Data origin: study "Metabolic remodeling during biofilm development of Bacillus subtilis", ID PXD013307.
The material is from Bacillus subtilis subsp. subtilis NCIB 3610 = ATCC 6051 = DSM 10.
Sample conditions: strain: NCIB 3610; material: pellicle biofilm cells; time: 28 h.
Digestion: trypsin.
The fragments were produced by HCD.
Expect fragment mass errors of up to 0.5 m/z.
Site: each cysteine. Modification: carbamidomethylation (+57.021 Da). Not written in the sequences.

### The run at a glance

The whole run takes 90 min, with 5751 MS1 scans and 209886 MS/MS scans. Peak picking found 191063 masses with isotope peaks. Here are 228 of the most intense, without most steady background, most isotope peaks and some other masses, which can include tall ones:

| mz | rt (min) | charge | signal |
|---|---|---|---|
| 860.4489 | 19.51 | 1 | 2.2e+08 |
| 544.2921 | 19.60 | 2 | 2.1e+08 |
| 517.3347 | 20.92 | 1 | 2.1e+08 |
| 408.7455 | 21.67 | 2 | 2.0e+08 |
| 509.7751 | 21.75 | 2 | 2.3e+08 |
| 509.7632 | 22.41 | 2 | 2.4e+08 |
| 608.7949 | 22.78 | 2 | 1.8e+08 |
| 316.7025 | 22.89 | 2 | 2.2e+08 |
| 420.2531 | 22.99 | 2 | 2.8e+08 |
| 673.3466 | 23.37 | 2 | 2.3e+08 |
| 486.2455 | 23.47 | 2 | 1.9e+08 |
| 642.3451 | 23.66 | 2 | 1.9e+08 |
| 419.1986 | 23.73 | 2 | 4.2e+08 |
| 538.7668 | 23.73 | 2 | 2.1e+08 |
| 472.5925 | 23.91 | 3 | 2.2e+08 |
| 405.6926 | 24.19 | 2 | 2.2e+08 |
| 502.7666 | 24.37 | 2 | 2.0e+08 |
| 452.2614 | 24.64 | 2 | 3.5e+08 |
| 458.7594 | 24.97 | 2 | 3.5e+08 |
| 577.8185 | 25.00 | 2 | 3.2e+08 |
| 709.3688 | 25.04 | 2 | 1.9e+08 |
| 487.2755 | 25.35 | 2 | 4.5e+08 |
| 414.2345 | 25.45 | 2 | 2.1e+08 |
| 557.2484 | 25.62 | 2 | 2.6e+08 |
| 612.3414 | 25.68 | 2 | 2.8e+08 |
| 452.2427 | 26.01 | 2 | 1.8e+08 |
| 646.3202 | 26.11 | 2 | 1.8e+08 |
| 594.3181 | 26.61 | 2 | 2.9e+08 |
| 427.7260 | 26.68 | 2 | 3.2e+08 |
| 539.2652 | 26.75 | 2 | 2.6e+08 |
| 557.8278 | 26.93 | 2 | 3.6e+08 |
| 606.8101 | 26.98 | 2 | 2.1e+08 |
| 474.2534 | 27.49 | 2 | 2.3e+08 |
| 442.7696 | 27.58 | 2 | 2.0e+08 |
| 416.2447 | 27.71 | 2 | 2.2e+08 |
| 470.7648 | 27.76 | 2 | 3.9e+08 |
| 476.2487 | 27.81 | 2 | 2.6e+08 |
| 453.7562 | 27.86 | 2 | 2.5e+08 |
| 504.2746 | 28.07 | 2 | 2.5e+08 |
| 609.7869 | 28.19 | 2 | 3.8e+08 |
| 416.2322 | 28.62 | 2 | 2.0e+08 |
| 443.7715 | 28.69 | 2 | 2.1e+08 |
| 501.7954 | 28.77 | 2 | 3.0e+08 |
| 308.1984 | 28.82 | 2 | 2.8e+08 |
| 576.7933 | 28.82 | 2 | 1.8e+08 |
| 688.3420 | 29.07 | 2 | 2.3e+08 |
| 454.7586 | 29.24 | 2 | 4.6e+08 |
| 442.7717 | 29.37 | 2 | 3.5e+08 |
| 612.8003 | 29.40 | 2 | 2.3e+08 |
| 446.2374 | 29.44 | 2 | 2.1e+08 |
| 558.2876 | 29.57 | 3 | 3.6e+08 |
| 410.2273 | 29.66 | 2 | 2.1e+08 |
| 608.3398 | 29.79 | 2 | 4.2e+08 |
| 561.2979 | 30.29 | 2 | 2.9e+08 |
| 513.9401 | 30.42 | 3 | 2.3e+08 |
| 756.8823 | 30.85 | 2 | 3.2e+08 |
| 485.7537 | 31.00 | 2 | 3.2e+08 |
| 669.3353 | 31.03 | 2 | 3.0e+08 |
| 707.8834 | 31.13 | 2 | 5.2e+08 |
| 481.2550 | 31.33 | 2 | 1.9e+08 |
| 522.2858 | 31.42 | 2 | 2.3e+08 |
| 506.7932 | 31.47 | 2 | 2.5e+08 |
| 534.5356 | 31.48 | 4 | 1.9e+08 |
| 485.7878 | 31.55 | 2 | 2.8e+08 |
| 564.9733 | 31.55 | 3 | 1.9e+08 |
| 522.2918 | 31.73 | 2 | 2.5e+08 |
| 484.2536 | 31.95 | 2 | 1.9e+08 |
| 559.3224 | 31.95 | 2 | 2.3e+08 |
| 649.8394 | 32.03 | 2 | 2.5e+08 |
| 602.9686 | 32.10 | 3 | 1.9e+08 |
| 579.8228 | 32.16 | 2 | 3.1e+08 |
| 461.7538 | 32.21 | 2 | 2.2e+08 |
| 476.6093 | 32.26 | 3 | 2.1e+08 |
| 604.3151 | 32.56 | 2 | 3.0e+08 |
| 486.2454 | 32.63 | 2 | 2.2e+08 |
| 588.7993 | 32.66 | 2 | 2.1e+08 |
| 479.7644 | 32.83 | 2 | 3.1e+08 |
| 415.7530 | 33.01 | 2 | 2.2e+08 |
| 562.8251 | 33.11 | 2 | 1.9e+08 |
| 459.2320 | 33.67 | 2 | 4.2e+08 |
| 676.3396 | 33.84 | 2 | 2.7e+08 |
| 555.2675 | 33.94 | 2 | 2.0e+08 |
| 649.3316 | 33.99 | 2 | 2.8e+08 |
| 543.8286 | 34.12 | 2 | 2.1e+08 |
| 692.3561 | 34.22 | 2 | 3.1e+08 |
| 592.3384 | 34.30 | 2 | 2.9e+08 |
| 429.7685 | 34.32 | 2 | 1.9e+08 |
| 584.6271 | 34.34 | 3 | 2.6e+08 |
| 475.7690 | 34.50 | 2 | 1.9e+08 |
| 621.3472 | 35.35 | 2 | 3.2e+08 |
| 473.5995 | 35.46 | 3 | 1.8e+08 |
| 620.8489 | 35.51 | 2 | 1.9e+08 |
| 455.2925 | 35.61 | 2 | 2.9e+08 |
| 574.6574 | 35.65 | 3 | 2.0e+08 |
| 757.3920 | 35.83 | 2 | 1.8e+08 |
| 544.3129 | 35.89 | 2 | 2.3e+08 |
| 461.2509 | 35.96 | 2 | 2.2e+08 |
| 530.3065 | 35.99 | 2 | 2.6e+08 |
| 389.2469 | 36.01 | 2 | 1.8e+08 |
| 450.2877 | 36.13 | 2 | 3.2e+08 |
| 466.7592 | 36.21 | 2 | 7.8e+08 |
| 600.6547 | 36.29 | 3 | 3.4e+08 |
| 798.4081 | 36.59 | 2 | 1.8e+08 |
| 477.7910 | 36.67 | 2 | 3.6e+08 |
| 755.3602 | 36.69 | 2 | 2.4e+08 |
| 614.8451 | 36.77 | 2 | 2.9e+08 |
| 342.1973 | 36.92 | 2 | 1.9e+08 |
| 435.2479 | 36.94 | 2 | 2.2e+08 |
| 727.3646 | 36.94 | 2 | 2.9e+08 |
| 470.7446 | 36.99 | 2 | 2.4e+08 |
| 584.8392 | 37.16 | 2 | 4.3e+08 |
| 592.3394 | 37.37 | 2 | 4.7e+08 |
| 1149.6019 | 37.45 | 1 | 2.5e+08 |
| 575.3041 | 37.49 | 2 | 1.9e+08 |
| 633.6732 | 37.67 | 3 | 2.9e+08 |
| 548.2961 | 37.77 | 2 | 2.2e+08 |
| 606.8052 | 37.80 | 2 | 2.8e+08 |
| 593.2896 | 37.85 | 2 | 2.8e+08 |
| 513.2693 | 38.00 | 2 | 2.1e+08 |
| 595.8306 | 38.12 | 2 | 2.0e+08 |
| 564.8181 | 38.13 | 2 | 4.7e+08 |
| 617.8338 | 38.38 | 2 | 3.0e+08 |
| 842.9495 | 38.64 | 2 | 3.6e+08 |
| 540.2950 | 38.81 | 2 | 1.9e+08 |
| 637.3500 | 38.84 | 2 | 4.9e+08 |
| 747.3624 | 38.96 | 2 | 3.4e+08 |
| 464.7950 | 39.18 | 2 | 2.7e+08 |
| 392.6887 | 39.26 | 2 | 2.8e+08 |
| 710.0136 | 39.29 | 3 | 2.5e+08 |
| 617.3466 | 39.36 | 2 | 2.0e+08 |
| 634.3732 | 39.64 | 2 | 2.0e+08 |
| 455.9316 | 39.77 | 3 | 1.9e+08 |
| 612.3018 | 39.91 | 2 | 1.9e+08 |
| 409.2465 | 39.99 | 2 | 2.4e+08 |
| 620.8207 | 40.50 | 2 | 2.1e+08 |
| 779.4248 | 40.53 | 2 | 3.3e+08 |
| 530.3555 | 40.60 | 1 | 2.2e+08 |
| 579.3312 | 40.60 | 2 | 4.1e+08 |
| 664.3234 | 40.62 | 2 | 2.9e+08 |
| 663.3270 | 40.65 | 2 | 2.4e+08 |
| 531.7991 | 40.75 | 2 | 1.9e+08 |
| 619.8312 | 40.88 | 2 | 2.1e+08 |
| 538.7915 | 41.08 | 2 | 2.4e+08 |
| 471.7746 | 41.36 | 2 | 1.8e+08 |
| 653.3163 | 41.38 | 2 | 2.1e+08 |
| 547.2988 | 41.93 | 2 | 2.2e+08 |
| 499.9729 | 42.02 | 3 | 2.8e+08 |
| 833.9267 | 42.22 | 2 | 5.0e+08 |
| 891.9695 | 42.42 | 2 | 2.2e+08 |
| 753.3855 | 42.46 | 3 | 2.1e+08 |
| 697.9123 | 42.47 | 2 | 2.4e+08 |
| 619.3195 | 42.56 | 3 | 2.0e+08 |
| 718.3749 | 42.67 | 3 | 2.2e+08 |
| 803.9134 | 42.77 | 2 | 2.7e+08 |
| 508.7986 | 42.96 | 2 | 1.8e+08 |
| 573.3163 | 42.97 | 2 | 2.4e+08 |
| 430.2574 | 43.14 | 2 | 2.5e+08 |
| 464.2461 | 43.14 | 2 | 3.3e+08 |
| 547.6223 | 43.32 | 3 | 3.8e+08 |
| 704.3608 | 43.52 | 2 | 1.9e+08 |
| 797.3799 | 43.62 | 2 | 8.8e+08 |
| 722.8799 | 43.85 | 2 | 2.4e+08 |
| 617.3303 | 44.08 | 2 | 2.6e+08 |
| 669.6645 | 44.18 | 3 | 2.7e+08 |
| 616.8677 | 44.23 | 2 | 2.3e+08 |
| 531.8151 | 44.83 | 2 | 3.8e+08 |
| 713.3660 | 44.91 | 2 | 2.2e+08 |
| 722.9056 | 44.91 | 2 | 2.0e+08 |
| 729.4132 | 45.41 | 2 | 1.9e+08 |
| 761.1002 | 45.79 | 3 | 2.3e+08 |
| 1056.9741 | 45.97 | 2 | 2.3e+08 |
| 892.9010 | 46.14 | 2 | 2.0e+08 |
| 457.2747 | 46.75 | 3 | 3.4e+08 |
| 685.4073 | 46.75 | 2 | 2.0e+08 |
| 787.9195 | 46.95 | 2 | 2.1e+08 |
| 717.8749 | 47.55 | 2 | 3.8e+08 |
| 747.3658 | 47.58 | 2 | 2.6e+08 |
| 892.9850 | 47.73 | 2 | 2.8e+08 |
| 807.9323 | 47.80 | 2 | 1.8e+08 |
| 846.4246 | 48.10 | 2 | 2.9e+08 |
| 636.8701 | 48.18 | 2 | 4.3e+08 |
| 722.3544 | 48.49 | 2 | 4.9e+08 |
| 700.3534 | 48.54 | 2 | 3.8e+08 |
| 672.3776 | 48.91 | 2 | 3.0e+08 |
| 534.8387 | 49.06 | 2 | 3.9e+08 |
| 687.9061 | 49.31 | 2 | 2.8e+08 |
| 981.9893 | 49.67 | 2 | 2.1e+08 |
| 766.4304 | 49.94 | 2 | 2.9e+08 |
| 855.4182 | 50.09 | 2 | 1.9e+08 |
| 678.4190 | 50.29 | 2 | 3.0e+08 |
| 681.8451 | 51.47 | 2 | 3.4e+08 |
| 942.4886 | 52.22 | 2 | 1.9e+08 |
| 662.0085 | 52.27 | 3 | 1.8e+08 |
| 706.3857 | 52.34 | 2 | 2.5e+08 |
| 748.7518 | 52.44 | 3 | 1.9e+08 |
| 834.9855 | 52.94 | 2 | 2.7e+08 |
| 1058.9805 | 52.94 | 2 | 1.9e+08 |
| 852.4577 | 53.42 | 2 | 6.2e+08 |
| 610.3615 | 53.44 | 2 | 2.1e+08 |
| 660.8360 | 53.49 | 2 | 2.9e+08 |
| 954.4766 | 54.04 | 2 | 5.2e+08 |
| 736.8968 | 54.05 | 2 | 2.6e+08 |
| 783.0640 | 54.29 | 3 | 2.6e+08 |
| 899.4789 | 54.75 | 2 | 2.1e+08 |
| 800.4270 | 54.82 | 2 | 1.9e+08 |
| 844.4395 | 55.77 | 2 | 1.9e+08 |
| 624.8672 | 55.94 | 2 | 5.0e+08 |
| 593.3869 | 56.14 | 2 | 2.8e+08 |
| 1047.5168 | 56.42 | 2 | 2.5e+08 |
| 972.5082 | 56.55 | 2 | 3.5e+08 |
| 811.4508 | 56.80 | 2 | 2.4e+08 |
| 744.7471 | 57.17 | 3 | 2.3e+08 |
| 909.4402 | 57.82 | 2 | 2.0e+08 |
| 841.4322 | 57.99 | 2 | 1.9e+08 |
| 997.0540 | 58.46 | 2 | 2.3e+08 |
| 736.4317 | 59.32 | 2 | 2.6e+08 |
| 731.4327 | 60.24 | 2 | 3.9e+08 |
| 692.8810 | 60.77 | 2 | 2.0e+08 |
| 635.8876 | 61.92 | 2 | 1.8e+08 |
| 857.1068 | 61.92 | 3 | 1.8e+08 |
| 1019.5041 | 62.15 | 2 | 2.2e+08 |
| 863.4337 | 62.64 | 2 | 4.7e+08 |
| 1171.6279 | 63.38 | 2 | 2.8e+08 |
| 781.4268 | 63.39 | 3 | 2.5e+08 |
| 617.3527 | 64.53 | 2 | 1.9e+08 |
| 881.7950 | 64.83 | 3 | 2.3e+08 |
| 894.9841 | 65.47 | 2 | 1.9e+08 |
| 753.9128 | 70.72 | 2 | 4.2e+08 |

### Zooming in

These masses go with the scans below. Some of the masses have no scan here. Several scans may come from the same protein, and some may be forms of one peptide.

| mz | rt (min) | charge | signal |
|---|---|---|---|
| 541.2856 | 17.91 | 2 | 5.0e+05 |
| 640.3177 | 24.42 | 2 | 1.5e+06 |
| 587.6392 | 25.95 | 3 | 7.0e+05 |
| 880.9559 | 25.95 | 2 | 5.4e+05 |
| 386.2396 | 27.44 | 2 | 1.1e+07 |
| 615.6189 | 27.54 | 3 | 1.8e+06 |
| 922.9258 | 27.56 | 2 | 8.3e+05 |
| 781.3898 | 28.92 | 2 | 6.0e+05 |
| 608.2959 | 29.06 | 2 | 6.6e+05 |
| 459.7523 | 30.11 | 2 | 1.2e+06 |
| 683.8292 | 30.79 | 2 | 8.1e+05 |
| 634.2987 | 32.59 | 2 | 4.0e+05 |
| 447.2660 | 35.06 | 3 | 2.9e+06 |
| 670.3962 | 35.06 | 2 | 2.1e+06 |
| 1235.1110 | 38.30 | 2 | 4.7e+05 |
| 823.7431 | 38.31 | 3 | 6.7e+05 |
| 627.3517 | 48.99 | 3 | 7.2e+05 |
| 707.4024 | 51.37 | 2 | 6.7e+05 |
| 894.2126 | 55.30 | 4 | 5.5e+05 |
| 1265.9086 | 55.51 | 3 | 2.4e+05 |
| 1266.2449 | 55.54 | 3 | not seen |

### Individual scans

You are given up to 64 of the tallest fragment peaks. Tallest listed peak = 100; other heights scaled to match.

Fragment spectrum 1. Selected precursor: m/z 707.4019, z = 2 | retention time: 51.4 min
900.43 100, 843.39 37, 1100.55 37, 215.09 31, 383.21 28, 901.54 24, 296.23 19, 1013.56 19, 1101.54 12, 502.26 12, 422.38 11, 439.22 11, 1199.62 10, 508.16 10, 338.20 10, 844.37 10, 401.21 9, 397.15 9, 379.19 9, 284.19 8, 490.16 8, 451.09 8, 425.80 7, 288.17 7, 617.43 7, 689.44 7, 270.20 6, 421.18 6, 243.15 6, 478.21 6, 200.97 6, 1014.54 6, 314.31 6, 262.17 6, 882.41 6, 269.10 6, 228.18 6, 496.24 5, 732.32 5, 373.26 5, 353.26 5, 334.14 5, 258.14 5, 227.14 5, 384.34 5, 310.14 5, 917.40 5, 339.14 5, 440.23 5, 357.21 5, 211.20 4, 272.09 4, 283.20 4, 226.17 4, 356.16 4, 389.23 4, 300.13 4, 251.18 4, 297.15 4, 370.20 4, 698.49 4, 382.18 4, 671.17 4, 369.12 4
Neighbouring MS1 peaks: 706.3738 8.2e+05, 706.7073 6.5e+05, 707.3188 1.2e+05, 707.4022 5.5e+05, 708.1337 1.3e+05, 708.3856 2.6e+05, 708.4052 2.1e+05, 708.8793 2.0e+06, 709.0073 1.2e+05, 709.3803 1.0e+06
Peak identities:
288.17 y2
389.23 y3
502.26 y4
617.43 y5
843.39 y7
422.38 y7^2
900.43 y8
1013.56 y9
1100.55 y10
1199.62 y11
215.09 b2
314.31 b3
401.21 b4
270.20 y2-H2O
882.41 y8-H2O
296.23 b3-H2O
383.21 b4-H2O
496.24 b5-H2O
373.26 a4
698.49 precursor-H2O^2
384.34 b4-H2O isotope
844.37 y7 isotope
901.54 y8 isotope
1014.54 y9 isotope
1101.54 y10 isotope
Sequence: LTVSIGPEDITLR
How sure: 0.99
Also possible: none

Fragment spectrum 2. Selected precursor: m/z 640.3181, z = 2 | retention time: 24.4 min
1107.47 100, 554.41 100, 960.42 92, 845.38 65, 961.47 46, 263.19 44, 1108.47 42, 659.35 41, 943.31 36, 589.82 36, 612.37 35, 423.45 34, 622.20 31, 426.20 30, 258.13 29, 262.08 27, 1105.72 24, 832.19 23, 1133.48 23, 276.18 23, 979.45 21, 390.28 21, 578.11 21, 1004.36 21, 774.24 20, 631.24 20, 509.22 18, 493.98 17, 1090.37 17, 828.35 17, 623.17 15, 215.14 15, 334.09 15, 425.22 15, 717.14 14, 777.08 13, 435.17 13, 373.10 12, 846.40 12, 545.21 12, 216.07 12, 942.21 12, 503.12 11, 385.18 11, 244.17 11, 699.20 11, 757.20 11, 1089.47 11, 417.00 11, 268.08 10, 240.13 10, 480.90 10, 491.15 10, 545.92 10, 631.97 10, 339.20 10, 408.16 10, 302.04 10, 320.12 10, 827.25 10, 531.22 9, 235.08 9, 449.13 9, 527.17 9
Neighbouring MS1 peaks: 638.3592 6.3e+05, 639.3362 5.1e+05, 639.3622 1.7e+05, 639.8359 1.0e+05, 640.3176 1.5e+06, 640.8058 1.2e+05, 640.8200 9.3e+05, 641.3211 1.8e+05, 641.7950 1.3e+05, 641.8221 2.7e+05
Peak identities:
276.18 y2
390.28 y3
659.35 y5
774.24 y6
845.38 y7
423.45 y7^2
960.42 y8
480.90 y8^2
1107.47 y9
554.41 y9^2
589.82 y10^2
320.12 b3
435.17 b4
1004.36 b9
1133.48 b10
258.13 y2-H2O
373.10 y3-NH3
828.35 y7-NH3
1089.47 y9-H2O
302.04 b3-H2O
631.24 precursor-H2O^2
846.40 y7 isotope
961.47 y8 isotope
1108.47 y9 isotope
Sequence: TAFDADRLNEK
How sure: 0.50
Also possible: TAFDADRINEK 0.50
Leucine and isoleucine cannot be told apart here.

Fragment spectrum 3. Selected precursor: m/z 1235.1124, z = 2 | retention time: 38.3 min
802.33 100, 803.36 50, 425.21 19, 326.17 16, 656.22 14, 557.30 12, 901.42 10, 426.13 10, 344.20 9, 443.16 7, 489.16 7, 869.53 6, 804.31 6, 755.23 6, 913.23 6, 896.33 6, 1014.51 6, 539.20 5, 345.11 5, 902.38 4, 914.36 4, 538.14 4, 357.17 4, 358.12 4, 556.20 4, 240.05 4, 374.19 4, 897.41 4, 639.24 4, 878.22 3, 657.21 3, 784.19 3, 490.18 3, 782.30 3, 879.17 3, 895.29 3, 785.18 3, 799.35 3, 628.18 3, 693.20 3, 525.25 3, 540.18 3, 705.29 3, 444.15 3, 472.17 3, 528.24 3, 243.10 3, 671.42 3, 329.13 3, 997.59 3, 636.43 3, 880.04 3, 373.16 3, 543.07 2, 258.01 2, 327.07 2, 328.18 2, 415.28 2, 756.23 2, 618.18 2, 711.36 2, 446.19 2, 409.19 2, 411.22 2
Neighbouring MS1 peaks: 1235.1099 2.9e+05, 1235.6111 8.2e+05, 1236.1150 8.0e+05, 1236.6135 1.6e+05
Peak identities:
374.19 y3
489.16 y4
618.18 y5
705.29 y6
802.33 y7
901.42 y8
1014.51 y9
243.10 b3
344.20 b4
443.16 b5
556.20 b6
671.42 b7
799.35 b8
357.17 y3-NH3
472.17 y4-NH3
326.17 b4-H2O
425.21 b5-H2O
538.14 b6-H2O
539.20 b6-NH3
782.30 b8-NH3
895.29 b9-H2O
896.33 b9-NH3
528.24 a6
444.15 b5 isotope
803.36 y7 isotope
897.41 b9-NH3 isotope
902.38 y8 isotope
Sequence: NAGTVIDQNPSAGTELVPSEDQVK
How sure: 0.99
Also possible: none

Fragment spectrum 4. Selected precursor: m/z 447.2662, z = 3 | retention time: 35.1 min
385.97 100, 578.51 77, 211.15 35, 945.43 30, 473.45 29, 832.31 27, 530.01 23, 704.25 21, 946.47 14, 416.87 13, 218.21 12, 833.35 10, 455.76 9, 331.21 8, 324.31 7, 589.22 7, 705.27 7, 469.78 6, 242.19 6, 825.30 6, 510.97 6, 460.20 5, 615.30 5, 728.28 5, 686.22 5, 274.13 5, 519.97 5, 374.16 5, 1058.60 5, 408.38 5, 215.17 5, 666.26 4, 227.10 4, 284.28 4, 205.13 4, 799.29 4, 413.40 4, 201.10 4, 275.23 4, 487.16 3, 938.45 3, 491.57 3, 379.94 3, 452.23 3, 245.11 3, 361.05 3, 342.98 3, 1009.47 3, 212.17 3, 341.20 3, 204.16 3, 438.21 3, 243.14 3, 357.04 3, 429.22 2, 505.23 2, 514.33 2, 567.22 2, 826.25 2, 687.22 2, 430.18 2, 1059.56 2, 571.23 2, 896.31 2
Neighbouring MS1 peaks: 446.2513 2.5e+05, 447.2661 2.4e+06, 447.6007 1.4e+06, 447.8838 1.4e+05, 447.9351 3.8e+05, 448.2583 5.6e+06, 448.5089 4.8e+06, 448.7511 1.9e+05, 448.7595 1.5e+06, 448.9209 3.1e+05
Peak identities:
218.21 y2
331.21 y3
460.20 y4
589.22 y5
704.25 y6
832.31 y7
416.87 y7^2
945.43 y8
473.45 y8^2
1058.60 y9
530.01 y9^2
578.51 y10^2
385.97 y10^3
1009.47 b9
505.23 b9^2
571.23 y5-H2O
705.27 y6 isotope
833.35 y7 isotope
946.47 y8 isotope
1059.56 y9 isotope
Sequence: AIPIIKDEELAK
How sure: 0.99
Also possible: none

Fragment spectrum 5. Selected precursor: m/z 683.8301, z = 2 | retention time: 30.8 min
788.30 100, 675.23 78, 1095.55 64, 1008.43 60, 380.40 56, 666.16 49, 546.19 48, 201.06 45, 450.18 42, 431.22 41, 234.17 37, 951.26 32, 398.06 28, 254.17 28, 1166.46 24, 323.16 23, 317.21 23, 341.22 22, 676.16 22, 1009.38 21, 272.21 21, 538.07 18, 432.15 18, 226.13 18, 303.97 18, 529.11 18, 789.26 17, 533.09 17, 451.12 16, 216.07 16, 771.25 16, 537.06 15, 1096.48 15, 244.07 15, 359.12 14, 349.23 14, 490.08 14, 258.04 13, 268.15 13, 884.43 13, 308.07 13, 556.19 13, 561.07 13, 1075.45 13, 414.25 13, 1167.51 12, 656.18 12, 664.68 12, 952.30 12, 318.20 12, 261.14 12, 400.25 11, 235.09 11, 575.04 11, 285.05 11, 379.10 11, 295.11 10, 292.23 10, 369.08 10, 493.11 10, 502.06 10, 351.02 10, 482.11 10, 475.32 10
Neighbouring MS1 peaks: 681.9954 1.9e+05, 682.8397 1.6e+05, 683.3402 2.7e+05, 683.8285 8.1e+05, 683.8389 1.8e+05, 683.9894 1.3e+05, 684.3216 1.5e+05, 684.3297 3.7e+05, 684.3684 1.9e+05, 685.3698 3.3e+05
Peak identities:
317.21 y3
431.22 y4
546.19 y5
675.23 y6
788.30 y7
951.26 y8
1008.43 y9
1095.55 y10
1166.46 y11
201.06 b2
359.12 b4
398.06 b5-H2O
561.07 b6-H2O
244.07 a3
676.16 y6 isotope
789.26 y7 isotope
952.30 y8 isotope
1009.38 y9 isotope
1096.48 y10 isotope
1167.51 y11 isotope
Sequence: EAASGYLEDNGLK
How sure: 0.99
Also possible: none

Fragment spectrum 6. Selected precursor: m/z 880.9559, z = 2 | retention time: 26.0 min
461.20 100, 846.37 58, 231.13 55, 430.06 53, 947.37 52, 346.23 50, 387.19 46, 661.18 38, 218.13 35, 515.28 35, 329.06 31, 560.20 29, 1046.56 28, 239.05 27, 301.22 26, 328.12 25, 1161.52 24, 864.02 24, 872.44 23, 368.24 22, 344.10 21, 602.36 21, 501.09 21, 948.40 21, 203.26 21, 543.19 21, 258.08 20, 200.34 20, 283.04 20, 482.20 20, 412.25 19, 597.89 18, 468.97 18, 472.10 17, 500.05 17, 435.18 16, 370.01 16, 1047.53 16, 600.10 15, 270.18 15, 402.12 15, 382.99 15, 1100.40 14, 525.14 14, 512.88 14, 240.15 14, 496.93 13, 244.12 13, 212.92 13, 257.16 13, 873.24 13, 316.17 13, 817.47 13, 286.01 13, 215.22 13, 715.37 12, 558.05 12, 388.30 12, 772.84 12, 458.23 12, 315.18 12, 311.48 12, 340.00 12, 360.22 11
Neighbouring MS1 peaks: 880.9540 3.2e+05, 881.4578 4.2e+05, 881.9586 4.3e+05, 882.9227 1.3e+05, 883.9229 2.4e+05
Peak identities:
218.13 y2
346.23 y3
461.20 y4
560.20 y5
661.18 y6
846.37 y8
947.37 y9
1046.56 y10
1161.52 y11
301.22 b3
430.06 b4
543.19 b5
600.10 b6
715.37 b7
1100.40 b11
328.12 y3-H2O
283.04 b3-H2O
412.25 b4-H2O
525.14 b5-H2O
402.12 a4
515.28 a5
948.40 y9 isotope
1047.53 y10 isotope
Sequence: AKTEIGDVTGQTVDQAK
How sure: 0.99
Also possible: none

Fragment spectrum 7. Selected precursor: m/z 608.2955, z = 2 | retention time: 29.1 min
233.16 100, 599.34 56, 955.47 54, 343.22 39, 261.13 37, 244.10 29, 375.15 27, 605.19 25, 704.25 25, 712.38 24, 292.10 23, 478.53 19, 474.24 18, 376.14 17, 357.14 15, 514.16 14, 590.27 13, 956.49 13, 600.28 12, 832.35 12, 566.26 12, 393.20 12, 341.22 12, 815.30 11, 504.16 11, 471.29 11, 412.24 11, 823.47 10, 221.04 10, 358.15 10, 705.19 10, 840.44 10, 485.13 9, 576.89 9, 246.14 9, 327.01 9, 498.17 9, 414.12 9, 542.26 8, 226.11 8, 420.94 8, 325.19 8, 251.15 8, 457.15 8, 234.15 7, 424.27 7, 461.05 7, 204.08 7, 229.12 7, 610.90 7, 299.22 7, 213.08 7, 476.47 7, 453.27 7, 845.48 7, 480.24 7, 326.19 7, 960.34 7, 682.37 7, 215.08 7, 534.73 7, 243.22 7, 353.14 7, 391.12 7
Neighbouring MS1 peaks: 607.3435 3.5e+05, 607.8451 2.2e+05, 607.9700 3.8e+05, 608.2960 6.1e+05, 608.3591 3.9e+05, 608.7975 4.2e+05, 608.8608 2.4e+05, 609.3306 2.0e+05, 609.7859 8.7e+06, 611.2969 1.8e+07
Peak identities:
261.13 y2
375.15 y3
474.24 y4
605.19 y5
704.25 y6
832.35 y7
498.17 y8^2
221.04 b2
955.47 b8
244.10 y2-NH3
357.14 y3-H2O
457.15 y4-NH3
599.34 precursor-H2O^2
705.19 y6 isotope
956.49 b8 isotope
Sequence: GYYQVMVNNK
How sure: 0.99
Also possible: none

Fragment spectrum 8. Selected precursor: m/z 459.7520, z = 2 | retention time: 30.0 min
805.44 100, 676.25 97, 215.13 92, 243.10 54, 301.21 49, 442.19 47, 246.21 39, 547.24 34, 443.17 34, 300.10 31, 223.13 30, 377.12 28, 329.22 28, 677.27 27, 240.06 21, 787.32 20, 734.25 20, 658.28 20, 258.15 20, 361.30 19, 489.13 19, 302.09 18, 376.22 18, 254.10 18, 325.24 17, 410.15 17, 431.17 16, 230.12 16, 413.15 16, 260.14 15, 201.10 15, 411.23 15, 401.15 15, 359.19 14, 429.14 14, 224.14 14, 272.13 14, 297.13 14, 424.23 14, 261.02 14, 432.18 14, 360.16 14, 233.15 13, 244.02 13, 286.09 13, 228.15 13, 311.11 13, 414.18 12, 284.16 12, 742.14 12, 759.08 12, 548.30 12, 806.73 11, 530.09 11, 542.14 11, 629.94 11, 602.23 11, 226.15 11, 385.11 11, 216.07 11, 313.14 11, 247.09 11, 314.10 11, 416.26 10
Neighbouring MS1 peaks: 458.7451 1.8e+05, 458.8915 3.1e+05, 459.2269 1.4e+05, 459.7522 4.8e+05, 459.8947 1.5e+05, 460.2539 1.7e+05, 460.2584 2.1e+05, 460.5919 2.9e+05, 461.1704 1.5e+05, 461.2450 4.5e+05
Peak identities:
246.21 y2
377.12 y3
547.24 y5
676.25 y6
805.44 y7
243.10 b2
429.14 b4
542.14 b5
228.15 y2-H2O
359.19 y3-H2O
215.13 a2
548.30 y5 isotope
677.27 y6 isotope
Sequence: IEEGLMVK
How sure: 0.99
Also possible: none

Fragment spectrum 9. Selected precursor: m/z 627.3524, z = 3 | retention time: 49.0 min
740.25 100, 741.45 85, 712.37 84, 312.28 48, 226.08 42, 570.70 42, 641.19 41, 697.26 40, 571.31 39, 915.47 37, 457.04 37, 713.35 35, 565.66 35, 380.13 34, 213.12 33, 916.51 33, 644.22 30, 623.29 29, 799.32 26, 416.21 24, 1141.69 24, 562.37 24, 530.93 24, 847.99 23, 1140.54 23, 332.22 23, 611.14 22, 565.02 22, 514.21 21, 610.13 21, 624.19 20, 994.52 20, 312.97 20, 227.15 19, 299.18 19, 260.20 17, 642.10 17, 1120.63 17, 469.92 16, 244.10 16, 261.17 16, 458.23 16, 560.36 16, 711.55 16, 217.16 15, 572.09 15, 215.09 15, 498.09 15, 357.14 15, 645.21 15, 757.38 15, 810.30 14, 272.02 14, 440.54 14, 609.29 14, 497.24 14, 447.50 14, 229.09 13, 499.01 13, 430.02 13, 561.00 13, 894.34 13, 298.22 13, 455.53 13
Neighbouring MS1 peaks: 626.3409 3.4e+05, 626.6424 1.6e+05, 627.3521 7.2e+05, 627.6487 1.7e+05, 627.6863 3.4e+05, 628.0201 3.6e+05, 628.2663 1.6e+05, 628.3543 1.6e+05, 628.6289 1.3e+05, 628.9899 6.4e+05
Peak identities:
260.20 y2
915.47 y8
1140.54 y10
570.70 y10^2
712.37 y13^2
457.04 b3
229.09 b3^2
641.19 b5
740.25 b6
623.29 b5-H2O
642.10 b5 isotope
Sequence: RWNPSVPQSVENIILK
How sure: 0.90
Also possible: none

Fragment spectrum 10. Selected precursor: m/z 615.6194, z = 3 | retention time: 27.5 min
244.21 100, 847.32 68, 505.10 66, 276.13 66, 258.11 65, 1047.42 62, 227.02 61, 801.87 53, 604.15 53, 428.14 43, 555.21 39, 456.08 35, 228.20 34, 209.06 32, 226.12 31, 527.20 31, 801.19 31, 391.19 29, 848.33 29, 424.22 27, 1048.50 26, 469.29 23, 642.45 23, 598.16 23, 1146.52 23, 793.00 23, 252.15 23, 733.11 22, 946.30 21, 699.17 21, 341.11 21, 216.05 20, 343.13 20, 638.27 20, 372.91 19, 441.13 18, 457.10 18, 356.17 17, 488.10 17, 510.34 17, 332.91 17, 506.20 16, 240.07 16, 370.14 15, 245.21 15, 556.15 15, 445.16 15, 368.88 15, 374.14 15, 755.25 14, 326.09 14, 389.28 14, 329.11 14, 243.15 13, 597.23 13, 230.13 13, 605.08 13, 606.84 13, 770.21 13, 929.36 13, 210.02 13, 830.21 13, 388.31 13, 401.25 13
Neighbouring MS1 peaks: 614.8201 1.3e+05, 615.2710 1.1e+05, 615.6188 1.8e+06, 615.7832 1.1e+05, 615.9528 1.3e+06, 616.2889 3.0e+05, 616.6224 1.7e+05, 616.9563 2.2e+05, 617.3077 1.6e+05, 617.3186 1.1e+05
Peak identities:
276.13 y2
391.19 y3
505.10 y4
604.15 y5
847.32 y7
424.22 y7^2
946.30 y8
1047.42 y9
1146.52 y10
642.45 y11^2
801.87 y14^2
258.11 y2-H2O
929.36 y8-NH3
227.02 b2-NH3
441.13 b8-H2O^2
216.05 a2
699.17 b6 or y12^2
506.20 y4 isotope
605.08 y5 isotope
848.33 y7 isotope
1048.50 y9 isotope
Sequence: DQGFNHVTVNEVNDEK
How sure: 0.99
Also possible: none

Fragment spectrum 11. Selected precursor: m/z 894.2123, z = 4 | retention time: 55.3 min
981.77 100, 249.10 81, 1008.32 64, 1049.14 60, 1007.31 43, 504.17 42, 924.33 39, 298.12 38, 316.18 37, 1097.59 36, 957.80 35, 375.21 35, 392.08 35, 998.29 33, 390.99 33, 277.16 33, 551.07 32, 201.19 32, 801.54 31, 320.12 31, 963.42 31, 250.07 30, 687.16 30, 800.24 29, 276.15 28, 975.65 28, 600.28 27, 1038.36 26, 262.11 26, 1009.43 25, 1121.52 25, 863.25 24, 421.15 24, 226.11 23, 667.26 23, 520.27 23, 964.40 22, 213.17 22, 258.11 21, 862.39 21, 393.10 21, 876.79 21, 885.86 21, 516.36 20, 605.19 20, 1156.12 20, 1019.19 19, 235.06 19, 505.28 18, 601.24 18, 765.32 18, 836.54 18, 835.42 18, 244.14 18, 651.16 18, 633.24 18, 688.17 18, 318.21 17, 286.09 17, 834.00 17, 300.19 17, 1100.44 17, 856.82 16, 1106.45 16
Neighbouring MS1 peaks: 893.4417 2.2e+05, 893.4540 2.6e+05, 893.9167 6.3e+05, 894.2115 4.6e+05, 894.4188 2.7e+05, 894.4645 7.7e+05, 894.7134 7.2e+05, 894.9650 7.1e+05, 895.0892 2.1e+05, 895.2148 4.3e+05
Peak identities:
600.28 y5
687.16 y6
800.24 y7
963.42 y8
1100.44 y9
998.29 y18^2
201.19 b2
316.18 b3
520.27 b5
633.24 b6
298.12 b3-H2O
964.40 y8 isotope
Sequence: VTDFGIATALSSTTITHTNSVLGSVHYLSPEQAR
How sure: 0.90
Also possible: none

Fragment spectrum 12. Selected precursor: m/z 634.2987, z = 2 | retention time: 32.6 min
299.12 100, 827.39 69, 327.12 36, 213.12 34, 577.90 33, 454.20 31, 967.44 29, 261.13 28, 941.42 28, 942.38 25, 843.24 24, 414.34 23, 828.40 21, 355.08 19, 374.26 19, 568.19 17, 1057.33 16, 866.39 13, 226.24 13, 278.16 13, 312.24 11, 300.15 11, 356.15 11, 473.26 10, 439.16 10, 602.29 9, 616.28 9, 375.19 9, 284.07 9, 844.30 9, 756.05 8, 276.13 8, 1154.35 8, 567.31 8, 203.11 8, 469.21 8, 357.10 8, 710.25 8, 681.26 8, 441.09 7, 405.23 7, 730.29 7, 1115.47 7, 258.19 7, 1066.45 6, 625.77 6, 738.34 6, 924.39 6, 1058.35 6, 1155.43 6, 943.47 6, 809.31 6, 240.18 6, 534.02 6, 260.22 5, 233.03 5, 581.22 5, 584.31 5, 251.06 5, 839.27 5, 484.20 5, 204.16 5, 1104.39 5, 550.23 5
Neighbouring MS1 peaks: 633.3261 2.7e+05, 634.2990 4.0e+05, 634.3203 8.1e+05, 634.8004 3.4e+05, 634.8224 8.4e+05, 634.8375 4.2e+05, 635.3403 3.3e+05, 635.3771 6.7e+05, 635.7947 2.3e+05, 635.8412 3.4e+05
Peak identities:
276.13 y2
439.16 y3
568.19 y4
843.24 y7
942.38 y8
1057.33 y9
1154.35 y10
577.90 y10^2
550.23 y4-H2O
681.26 y5-H2O
738.34 y6-H2O
924.39 y8-H2O
1104.39 b10-NH3
484.20 a5
844.30 y7 isotope
943.47 y8 isotope
1058.35 y9 isotope
1155.43 y10 isotope
Sequence: IPDVSGMEYEK
How sure: 0.99
Also possible: none

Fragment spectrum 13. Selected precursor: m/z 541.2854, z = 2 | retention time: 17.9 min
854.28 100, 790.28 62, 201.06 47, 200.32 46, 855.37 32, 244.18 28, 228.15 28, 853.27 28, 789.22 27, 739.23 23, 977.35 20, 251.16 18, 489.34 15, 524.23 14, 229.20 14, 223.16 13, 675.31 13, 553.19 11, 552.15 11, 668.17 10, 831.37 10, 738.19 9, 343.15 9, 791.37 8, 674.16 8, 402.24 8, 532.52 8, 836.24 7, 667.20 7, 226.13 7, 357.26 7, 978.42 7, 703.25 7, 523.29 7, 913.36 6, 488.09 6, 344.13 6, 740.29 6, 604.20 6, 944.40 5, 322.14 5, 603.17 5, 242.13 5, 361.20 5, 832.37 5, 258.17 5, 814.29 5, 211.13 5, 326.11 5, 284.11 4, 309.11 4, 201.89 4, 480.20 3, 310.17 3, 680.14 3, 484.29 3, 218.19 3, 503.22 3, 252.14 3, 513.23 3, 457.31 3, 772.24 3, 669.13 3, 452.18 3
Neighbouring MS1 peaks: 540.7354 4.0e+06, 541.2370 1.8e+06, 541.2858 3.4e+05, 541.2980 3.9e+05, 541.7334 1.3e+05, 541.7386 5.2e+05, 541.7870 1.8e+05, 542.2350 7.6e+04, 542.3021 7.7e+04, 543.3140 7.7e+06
Peak identities:
218.19 y2
402.24 y4
503.22 y5
703.25 y7
831.37 y8
944.40 y9
251.16 b2
200.32 y2-H2O
201.06 y2-NH3
361.20 b3-H2O
223.16 a2
532.52 precursor-H2O^2
832.37 y8 isotope
Sequence: HLQAETPSAK
How sure: 0.90
Also possible: none

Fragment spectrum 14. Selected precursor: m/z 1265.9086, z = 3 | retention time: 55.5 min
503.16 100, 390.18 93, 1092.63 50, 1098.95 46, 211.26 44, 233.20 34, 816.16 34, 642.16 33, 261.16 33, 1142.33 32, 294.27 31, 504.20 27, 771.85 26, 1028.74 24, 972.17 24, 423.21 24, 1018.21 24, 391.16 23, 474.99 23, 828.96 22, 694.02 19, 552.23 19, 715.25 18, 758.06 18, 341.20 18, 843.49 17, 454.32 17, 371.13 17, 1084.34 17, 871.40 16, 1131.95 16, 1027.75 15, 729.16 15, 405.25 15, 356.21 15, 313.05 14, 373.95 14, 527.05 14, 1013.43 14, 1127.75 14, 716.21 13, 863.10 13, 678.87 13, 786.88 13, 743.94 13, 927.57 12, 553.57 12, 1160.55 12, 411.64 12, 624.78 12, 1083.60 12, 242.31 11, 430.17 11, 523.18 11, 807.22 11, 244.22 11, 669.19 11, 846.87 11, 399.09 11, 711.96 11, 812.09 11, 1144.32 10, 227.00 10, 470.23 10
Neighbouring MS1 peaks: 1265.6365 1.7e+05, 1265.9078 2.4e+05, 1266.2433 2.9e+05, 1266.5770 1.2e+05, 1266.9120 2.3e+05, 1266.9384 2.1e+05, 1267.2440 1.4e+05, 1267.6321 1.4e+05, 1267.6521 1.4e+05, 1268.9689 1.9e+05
Peak identities:
294.27 y2
423.21 y3
552.23 y4
715.25 y5
816.16 y6
1018.21 y8
828.96 y14^2
1027.75 y18^2
211.26 b2
373.95 b3
503.16 b4
729.16 b6
843.49 b7
972.17 b8
1144.32 b10
504.20 b4 isotope
Sequence: IPYEPENEGDELQVQIAVDDADHSISDTYEEFK
How sure: 0.99
Also possible: none

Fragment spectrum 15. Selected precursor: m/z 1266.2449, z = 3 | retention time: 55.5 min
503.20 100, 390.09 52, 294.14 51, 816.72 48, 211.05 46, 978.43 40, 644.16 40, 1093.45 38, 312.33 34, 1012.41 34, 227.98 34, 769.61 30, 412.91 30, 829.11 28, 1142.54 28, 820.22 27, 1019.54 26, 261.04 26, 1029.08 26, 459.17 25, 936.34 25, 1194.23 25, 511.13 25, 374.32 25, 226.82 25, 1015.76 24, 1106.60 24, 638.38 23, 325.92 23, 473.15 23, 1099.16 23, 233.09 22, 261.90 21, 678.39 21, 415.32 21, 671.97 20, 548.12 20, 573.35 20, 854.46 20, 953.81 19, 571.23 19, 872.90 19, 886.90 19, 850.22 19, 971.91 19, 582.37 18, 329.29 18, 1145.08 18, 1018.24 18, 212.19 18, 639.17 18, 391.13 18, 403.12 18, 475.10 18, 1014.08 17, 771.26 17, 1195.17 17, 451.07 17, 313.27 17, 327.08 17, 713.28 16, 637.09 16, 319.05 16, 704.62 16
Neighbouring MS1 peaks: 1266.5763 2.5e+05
Peak identities:
294.14 y2
1018.24 y8
678.39 y11^2
771.26 y13^2
829.11 y14^2
971.91 y17^2
211.05 b2
374.32 b3
503.20 b4
Sequence: IPYEPENEGDELQVQIAVDDADHSISDTYEEFK picked at isotope +1
How sure: 0.85
Also possible: none

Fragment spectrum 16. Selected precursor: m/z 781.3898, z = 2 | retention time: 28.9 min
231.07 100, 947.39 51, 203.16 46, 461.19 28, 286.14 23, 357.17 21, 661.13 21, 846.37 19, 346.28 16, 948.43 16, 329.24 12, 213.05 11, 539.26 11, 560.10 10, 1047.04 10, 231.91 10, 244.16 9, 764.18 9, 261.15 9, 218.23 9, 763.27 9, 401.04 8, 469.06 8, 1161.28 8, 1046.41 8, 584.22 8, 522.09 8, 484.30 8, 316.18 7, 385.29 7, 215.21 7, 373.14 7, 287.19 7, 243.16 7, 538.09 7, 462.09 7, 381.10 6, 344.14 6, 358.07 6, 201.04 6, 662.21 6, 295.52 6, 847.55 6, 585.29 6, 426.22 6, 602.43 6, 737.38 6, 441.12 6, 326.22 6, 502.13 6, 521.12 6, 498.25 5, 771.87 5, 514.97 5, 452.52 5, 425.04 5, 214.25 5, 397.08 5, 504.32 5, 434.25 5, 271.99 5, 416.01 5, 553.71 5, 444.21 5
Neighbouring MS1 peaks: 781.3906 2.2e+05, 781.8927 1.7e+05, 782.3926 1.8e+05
Compared with scan 6, this peptide measures about 199.13 Da lighter. Shared peaks include that scan's y3, y4, y5, y6, y8, y9, y10 and y11. Moved by the same mass: scan 6's b4 to 231.07 (b2 here), b5 to 344.14 (b3 here), b6 to 401.04 (b4 here).
Peak identities:
218.23 y2
346.28 y3
461.19 y4
560.10 y5
661.13 y6
846.37 y8
947.39 y9
1046.41 y10
1161.28 y11
231.07 b2
344.14 b3
401.04 b4
201.04 y2-NH3
329.24 y3-NH3
444.21 y4-NH3
213.05 b2-H2O
326.22 b3-H2O
498.25 b5-H2O
203.16 a2
316.18 a3
373.14 a4
462.09 y4 isotope
662.21 y6 isotope
847.55 y8 isotope
948.43 y9 isotope
Sequence: TEIGDVTGQTVDQAK
How sure: 0.99
Also possible: none

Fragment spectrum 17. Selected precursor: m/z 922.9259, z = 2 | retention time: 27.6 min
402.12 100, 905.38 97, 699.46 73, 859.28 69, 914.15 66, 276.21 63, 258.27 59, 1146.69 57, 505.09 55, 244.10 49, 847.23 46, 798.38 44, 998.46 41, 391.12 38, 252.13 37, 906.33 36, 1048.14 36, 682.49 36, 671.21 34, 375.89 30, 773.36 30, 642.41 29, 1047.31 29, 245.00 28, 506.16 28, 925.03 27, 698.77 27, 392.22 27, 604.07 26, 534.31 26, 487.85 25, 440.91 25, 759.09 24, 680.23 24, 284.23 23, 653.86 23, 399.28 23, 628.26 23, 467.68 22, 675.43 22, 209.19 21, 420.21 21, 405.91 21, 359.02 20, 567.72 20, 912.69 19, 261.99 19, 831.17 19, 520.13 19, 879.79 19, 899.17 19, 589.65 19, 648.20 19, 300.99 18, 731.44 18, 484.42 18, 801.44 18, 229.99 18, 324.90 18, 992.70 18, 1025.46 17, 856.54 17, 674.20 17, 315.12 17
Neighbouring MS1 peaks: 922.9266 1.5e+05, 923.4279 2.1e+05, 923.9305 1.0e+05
The same neutral mass as scan 10, at another charge and at about the same time. Recurring here: that scan's y3, y4, y5, y7, y9, y10, y11^2 and y14^2.
Peak identities:
276.21 y2
391.12 y3
505.09 y4
604.07 y5
847.23 y7
1047.31 y9
1146.69 y10
642.41 y11^2
801.44 y14^2
244.10 b2
300.99 b3
798.38 b7
998.46 b9
284.23 b3-NH3
420.21 a4
534.31 a5
671.21 a6 or b12^2
699.46 b6 or y12^2
914.15 precursor-H2O^2
Sequence: DQGFNHVTVNEVNDEK
How sure: 0.99
Also possible: none

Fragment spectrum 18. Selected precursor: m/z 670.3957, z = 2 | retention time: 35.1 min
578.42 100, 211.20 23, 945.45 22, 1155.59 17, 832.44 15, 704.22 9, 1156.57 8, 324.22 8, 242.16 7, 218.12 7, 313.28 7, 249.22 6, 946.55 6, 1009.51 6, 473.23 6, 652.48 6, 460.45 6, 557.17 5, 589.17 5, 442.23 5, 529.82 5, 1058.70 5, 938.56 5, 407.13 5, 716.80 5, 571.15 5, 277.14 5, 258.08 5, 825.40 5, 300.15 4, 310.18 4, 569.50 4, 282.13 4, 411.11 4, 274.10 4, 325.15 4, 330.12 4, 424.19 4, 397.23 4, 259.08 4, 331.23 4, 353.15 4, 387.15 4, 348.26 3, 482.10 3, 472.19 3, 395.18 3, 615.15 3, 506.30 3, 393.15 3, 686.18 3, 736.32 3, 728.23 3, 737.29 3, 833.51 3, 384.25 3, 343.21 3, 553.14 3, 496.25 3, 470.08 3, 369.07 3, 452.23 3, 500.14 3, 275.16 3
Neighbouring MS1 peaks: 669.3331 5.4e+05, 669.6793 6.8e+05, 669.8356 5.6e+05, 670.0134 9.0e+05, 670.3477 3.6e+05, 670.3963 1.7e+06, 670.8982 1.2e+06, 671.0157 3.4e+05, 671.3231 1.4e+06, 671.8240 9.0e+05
The same neutral mass as scan 4, at another charge and at about the same time. The peaks in common include that scan's b9, y2, y3, y6, y7, y8, y8^2 and y10^2.
Peak identities:
218.12 y2
331.23 y3
704.22 y6
832.44 y7
945.45 y8
473.23 y8^2
1155.59 y10
578.42 y10^2
282.13 b3
395.18 b4
1009.51 b9
313.28 y3-H2O
442.23 y4-H2O
833.51 y7 isotope
946.55 y8 isotope
1156.57 y10 isotope
Sequence: AIPIIKDEELAK
How sure: 0.99
Also possible: none

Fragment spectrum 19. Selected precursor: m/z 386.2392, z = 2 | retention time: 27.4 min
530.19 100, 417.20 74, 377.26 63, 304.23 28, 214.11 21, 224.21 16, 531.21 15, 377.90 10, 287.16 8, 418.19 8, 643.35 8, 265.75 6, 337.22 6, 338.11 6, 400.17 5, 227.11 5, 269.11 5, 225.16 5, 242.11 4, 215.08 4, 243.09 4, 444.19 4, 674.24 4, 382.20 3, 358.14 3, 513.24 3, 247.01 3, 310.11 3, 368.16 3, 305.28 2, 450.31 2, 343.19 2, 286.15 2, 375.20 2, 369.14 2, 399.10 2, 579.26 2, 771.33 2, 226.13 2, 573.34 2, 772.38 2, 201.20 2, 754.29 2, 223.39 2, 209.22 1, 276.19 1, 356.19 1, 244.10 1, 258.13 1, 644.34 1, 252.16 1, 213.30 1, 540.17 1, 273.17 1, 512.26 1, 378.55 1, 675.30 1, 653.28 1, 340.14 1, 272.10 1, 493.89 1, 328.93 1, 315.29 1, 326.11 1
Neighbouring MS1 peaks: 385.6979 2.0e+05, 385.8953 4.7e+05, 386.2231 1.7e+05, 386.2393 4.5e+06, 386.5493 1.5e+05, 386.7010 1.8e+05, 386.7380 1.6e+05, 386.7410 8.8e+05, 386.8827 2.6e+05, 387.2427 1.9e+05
Peak identities: nothing assigned
Sequence: no peptide assigned

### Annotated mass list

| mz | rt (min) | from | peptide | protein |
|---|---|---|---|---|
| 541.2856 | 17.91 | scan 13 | HLQAETPSAK | prkC |
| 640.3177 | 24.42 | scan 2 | TAFDADRLNEK (I or L uncertain) | prkC |
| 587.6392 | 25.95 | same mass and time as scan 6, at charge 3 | AKTEIGDVTGQTVDQAK | prkC |
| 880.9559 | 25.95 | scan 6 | AKTEIGDVTGQTVDQAK | prkC |
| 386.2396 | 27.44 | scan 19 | unassigned | - |
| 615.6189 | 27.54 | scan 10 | DQGFNHVTVNEVNDEK | prkC |
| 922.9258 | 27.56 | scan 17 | DQGFNHVTVNEVNDEK | prkC |
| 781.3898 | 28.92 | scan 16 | TEIGDVTGQTVDQAK | prkC |
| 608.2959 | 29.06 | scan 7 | GYYQVMVNNK | prkC |
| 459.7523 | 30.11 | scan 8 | IEEGLMVK | prkC |
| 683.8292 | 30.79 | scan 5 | EAASGYLEDNGLK | prkC |
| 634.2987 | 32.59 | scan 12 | IPDVSGMEYEK | prkC |
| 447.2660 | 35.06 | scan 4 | AIPIIKDEELAK | prkC |
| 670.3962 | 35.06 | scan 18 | AIPIIKDEELAK | prkC |
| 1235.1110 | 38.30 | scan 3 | NAGTVIDQNPSAGTELVPSEDQVK | prkC |
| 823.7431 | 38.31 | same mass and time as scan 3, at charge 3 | NAGTVIDQNPSAGTELVPSEDQVK | prkC |
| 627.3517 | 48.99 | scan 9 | RWNPSVPQSVENIILK | prkC |
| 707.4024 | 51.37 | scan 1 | LTVSIGPEDITLR | prkC |
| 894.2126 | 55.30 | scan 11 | VTDFGIATALSSTTITHTNSVLGSVHYLSPEQAR | prkC |
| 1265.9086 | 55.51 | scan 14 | IPYEPENEGDELQVQIAVDDADHSISDTYEEFK | prkC |
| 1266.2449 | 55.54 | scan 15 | IPYEPENEGDELQVQIAVDDADHSISDTYEEFK picked at isotope +1 | prkC |

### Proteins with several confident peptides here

- Scans 1, 2, 3, 4, 5, 6, 7, 8, 9, 10, 11, 12, 13, 14, 15, 16, 17 and 18: 15 peptides of Serine/threonine-protein kinase PrkC (prkC, O34507). These scans cover residues 150-183, 222-247, 269-279, 292-303, 362-372, 396-403, 427-443, 448-500, 508-520, 575-607 and 626-635 of its 648 residues.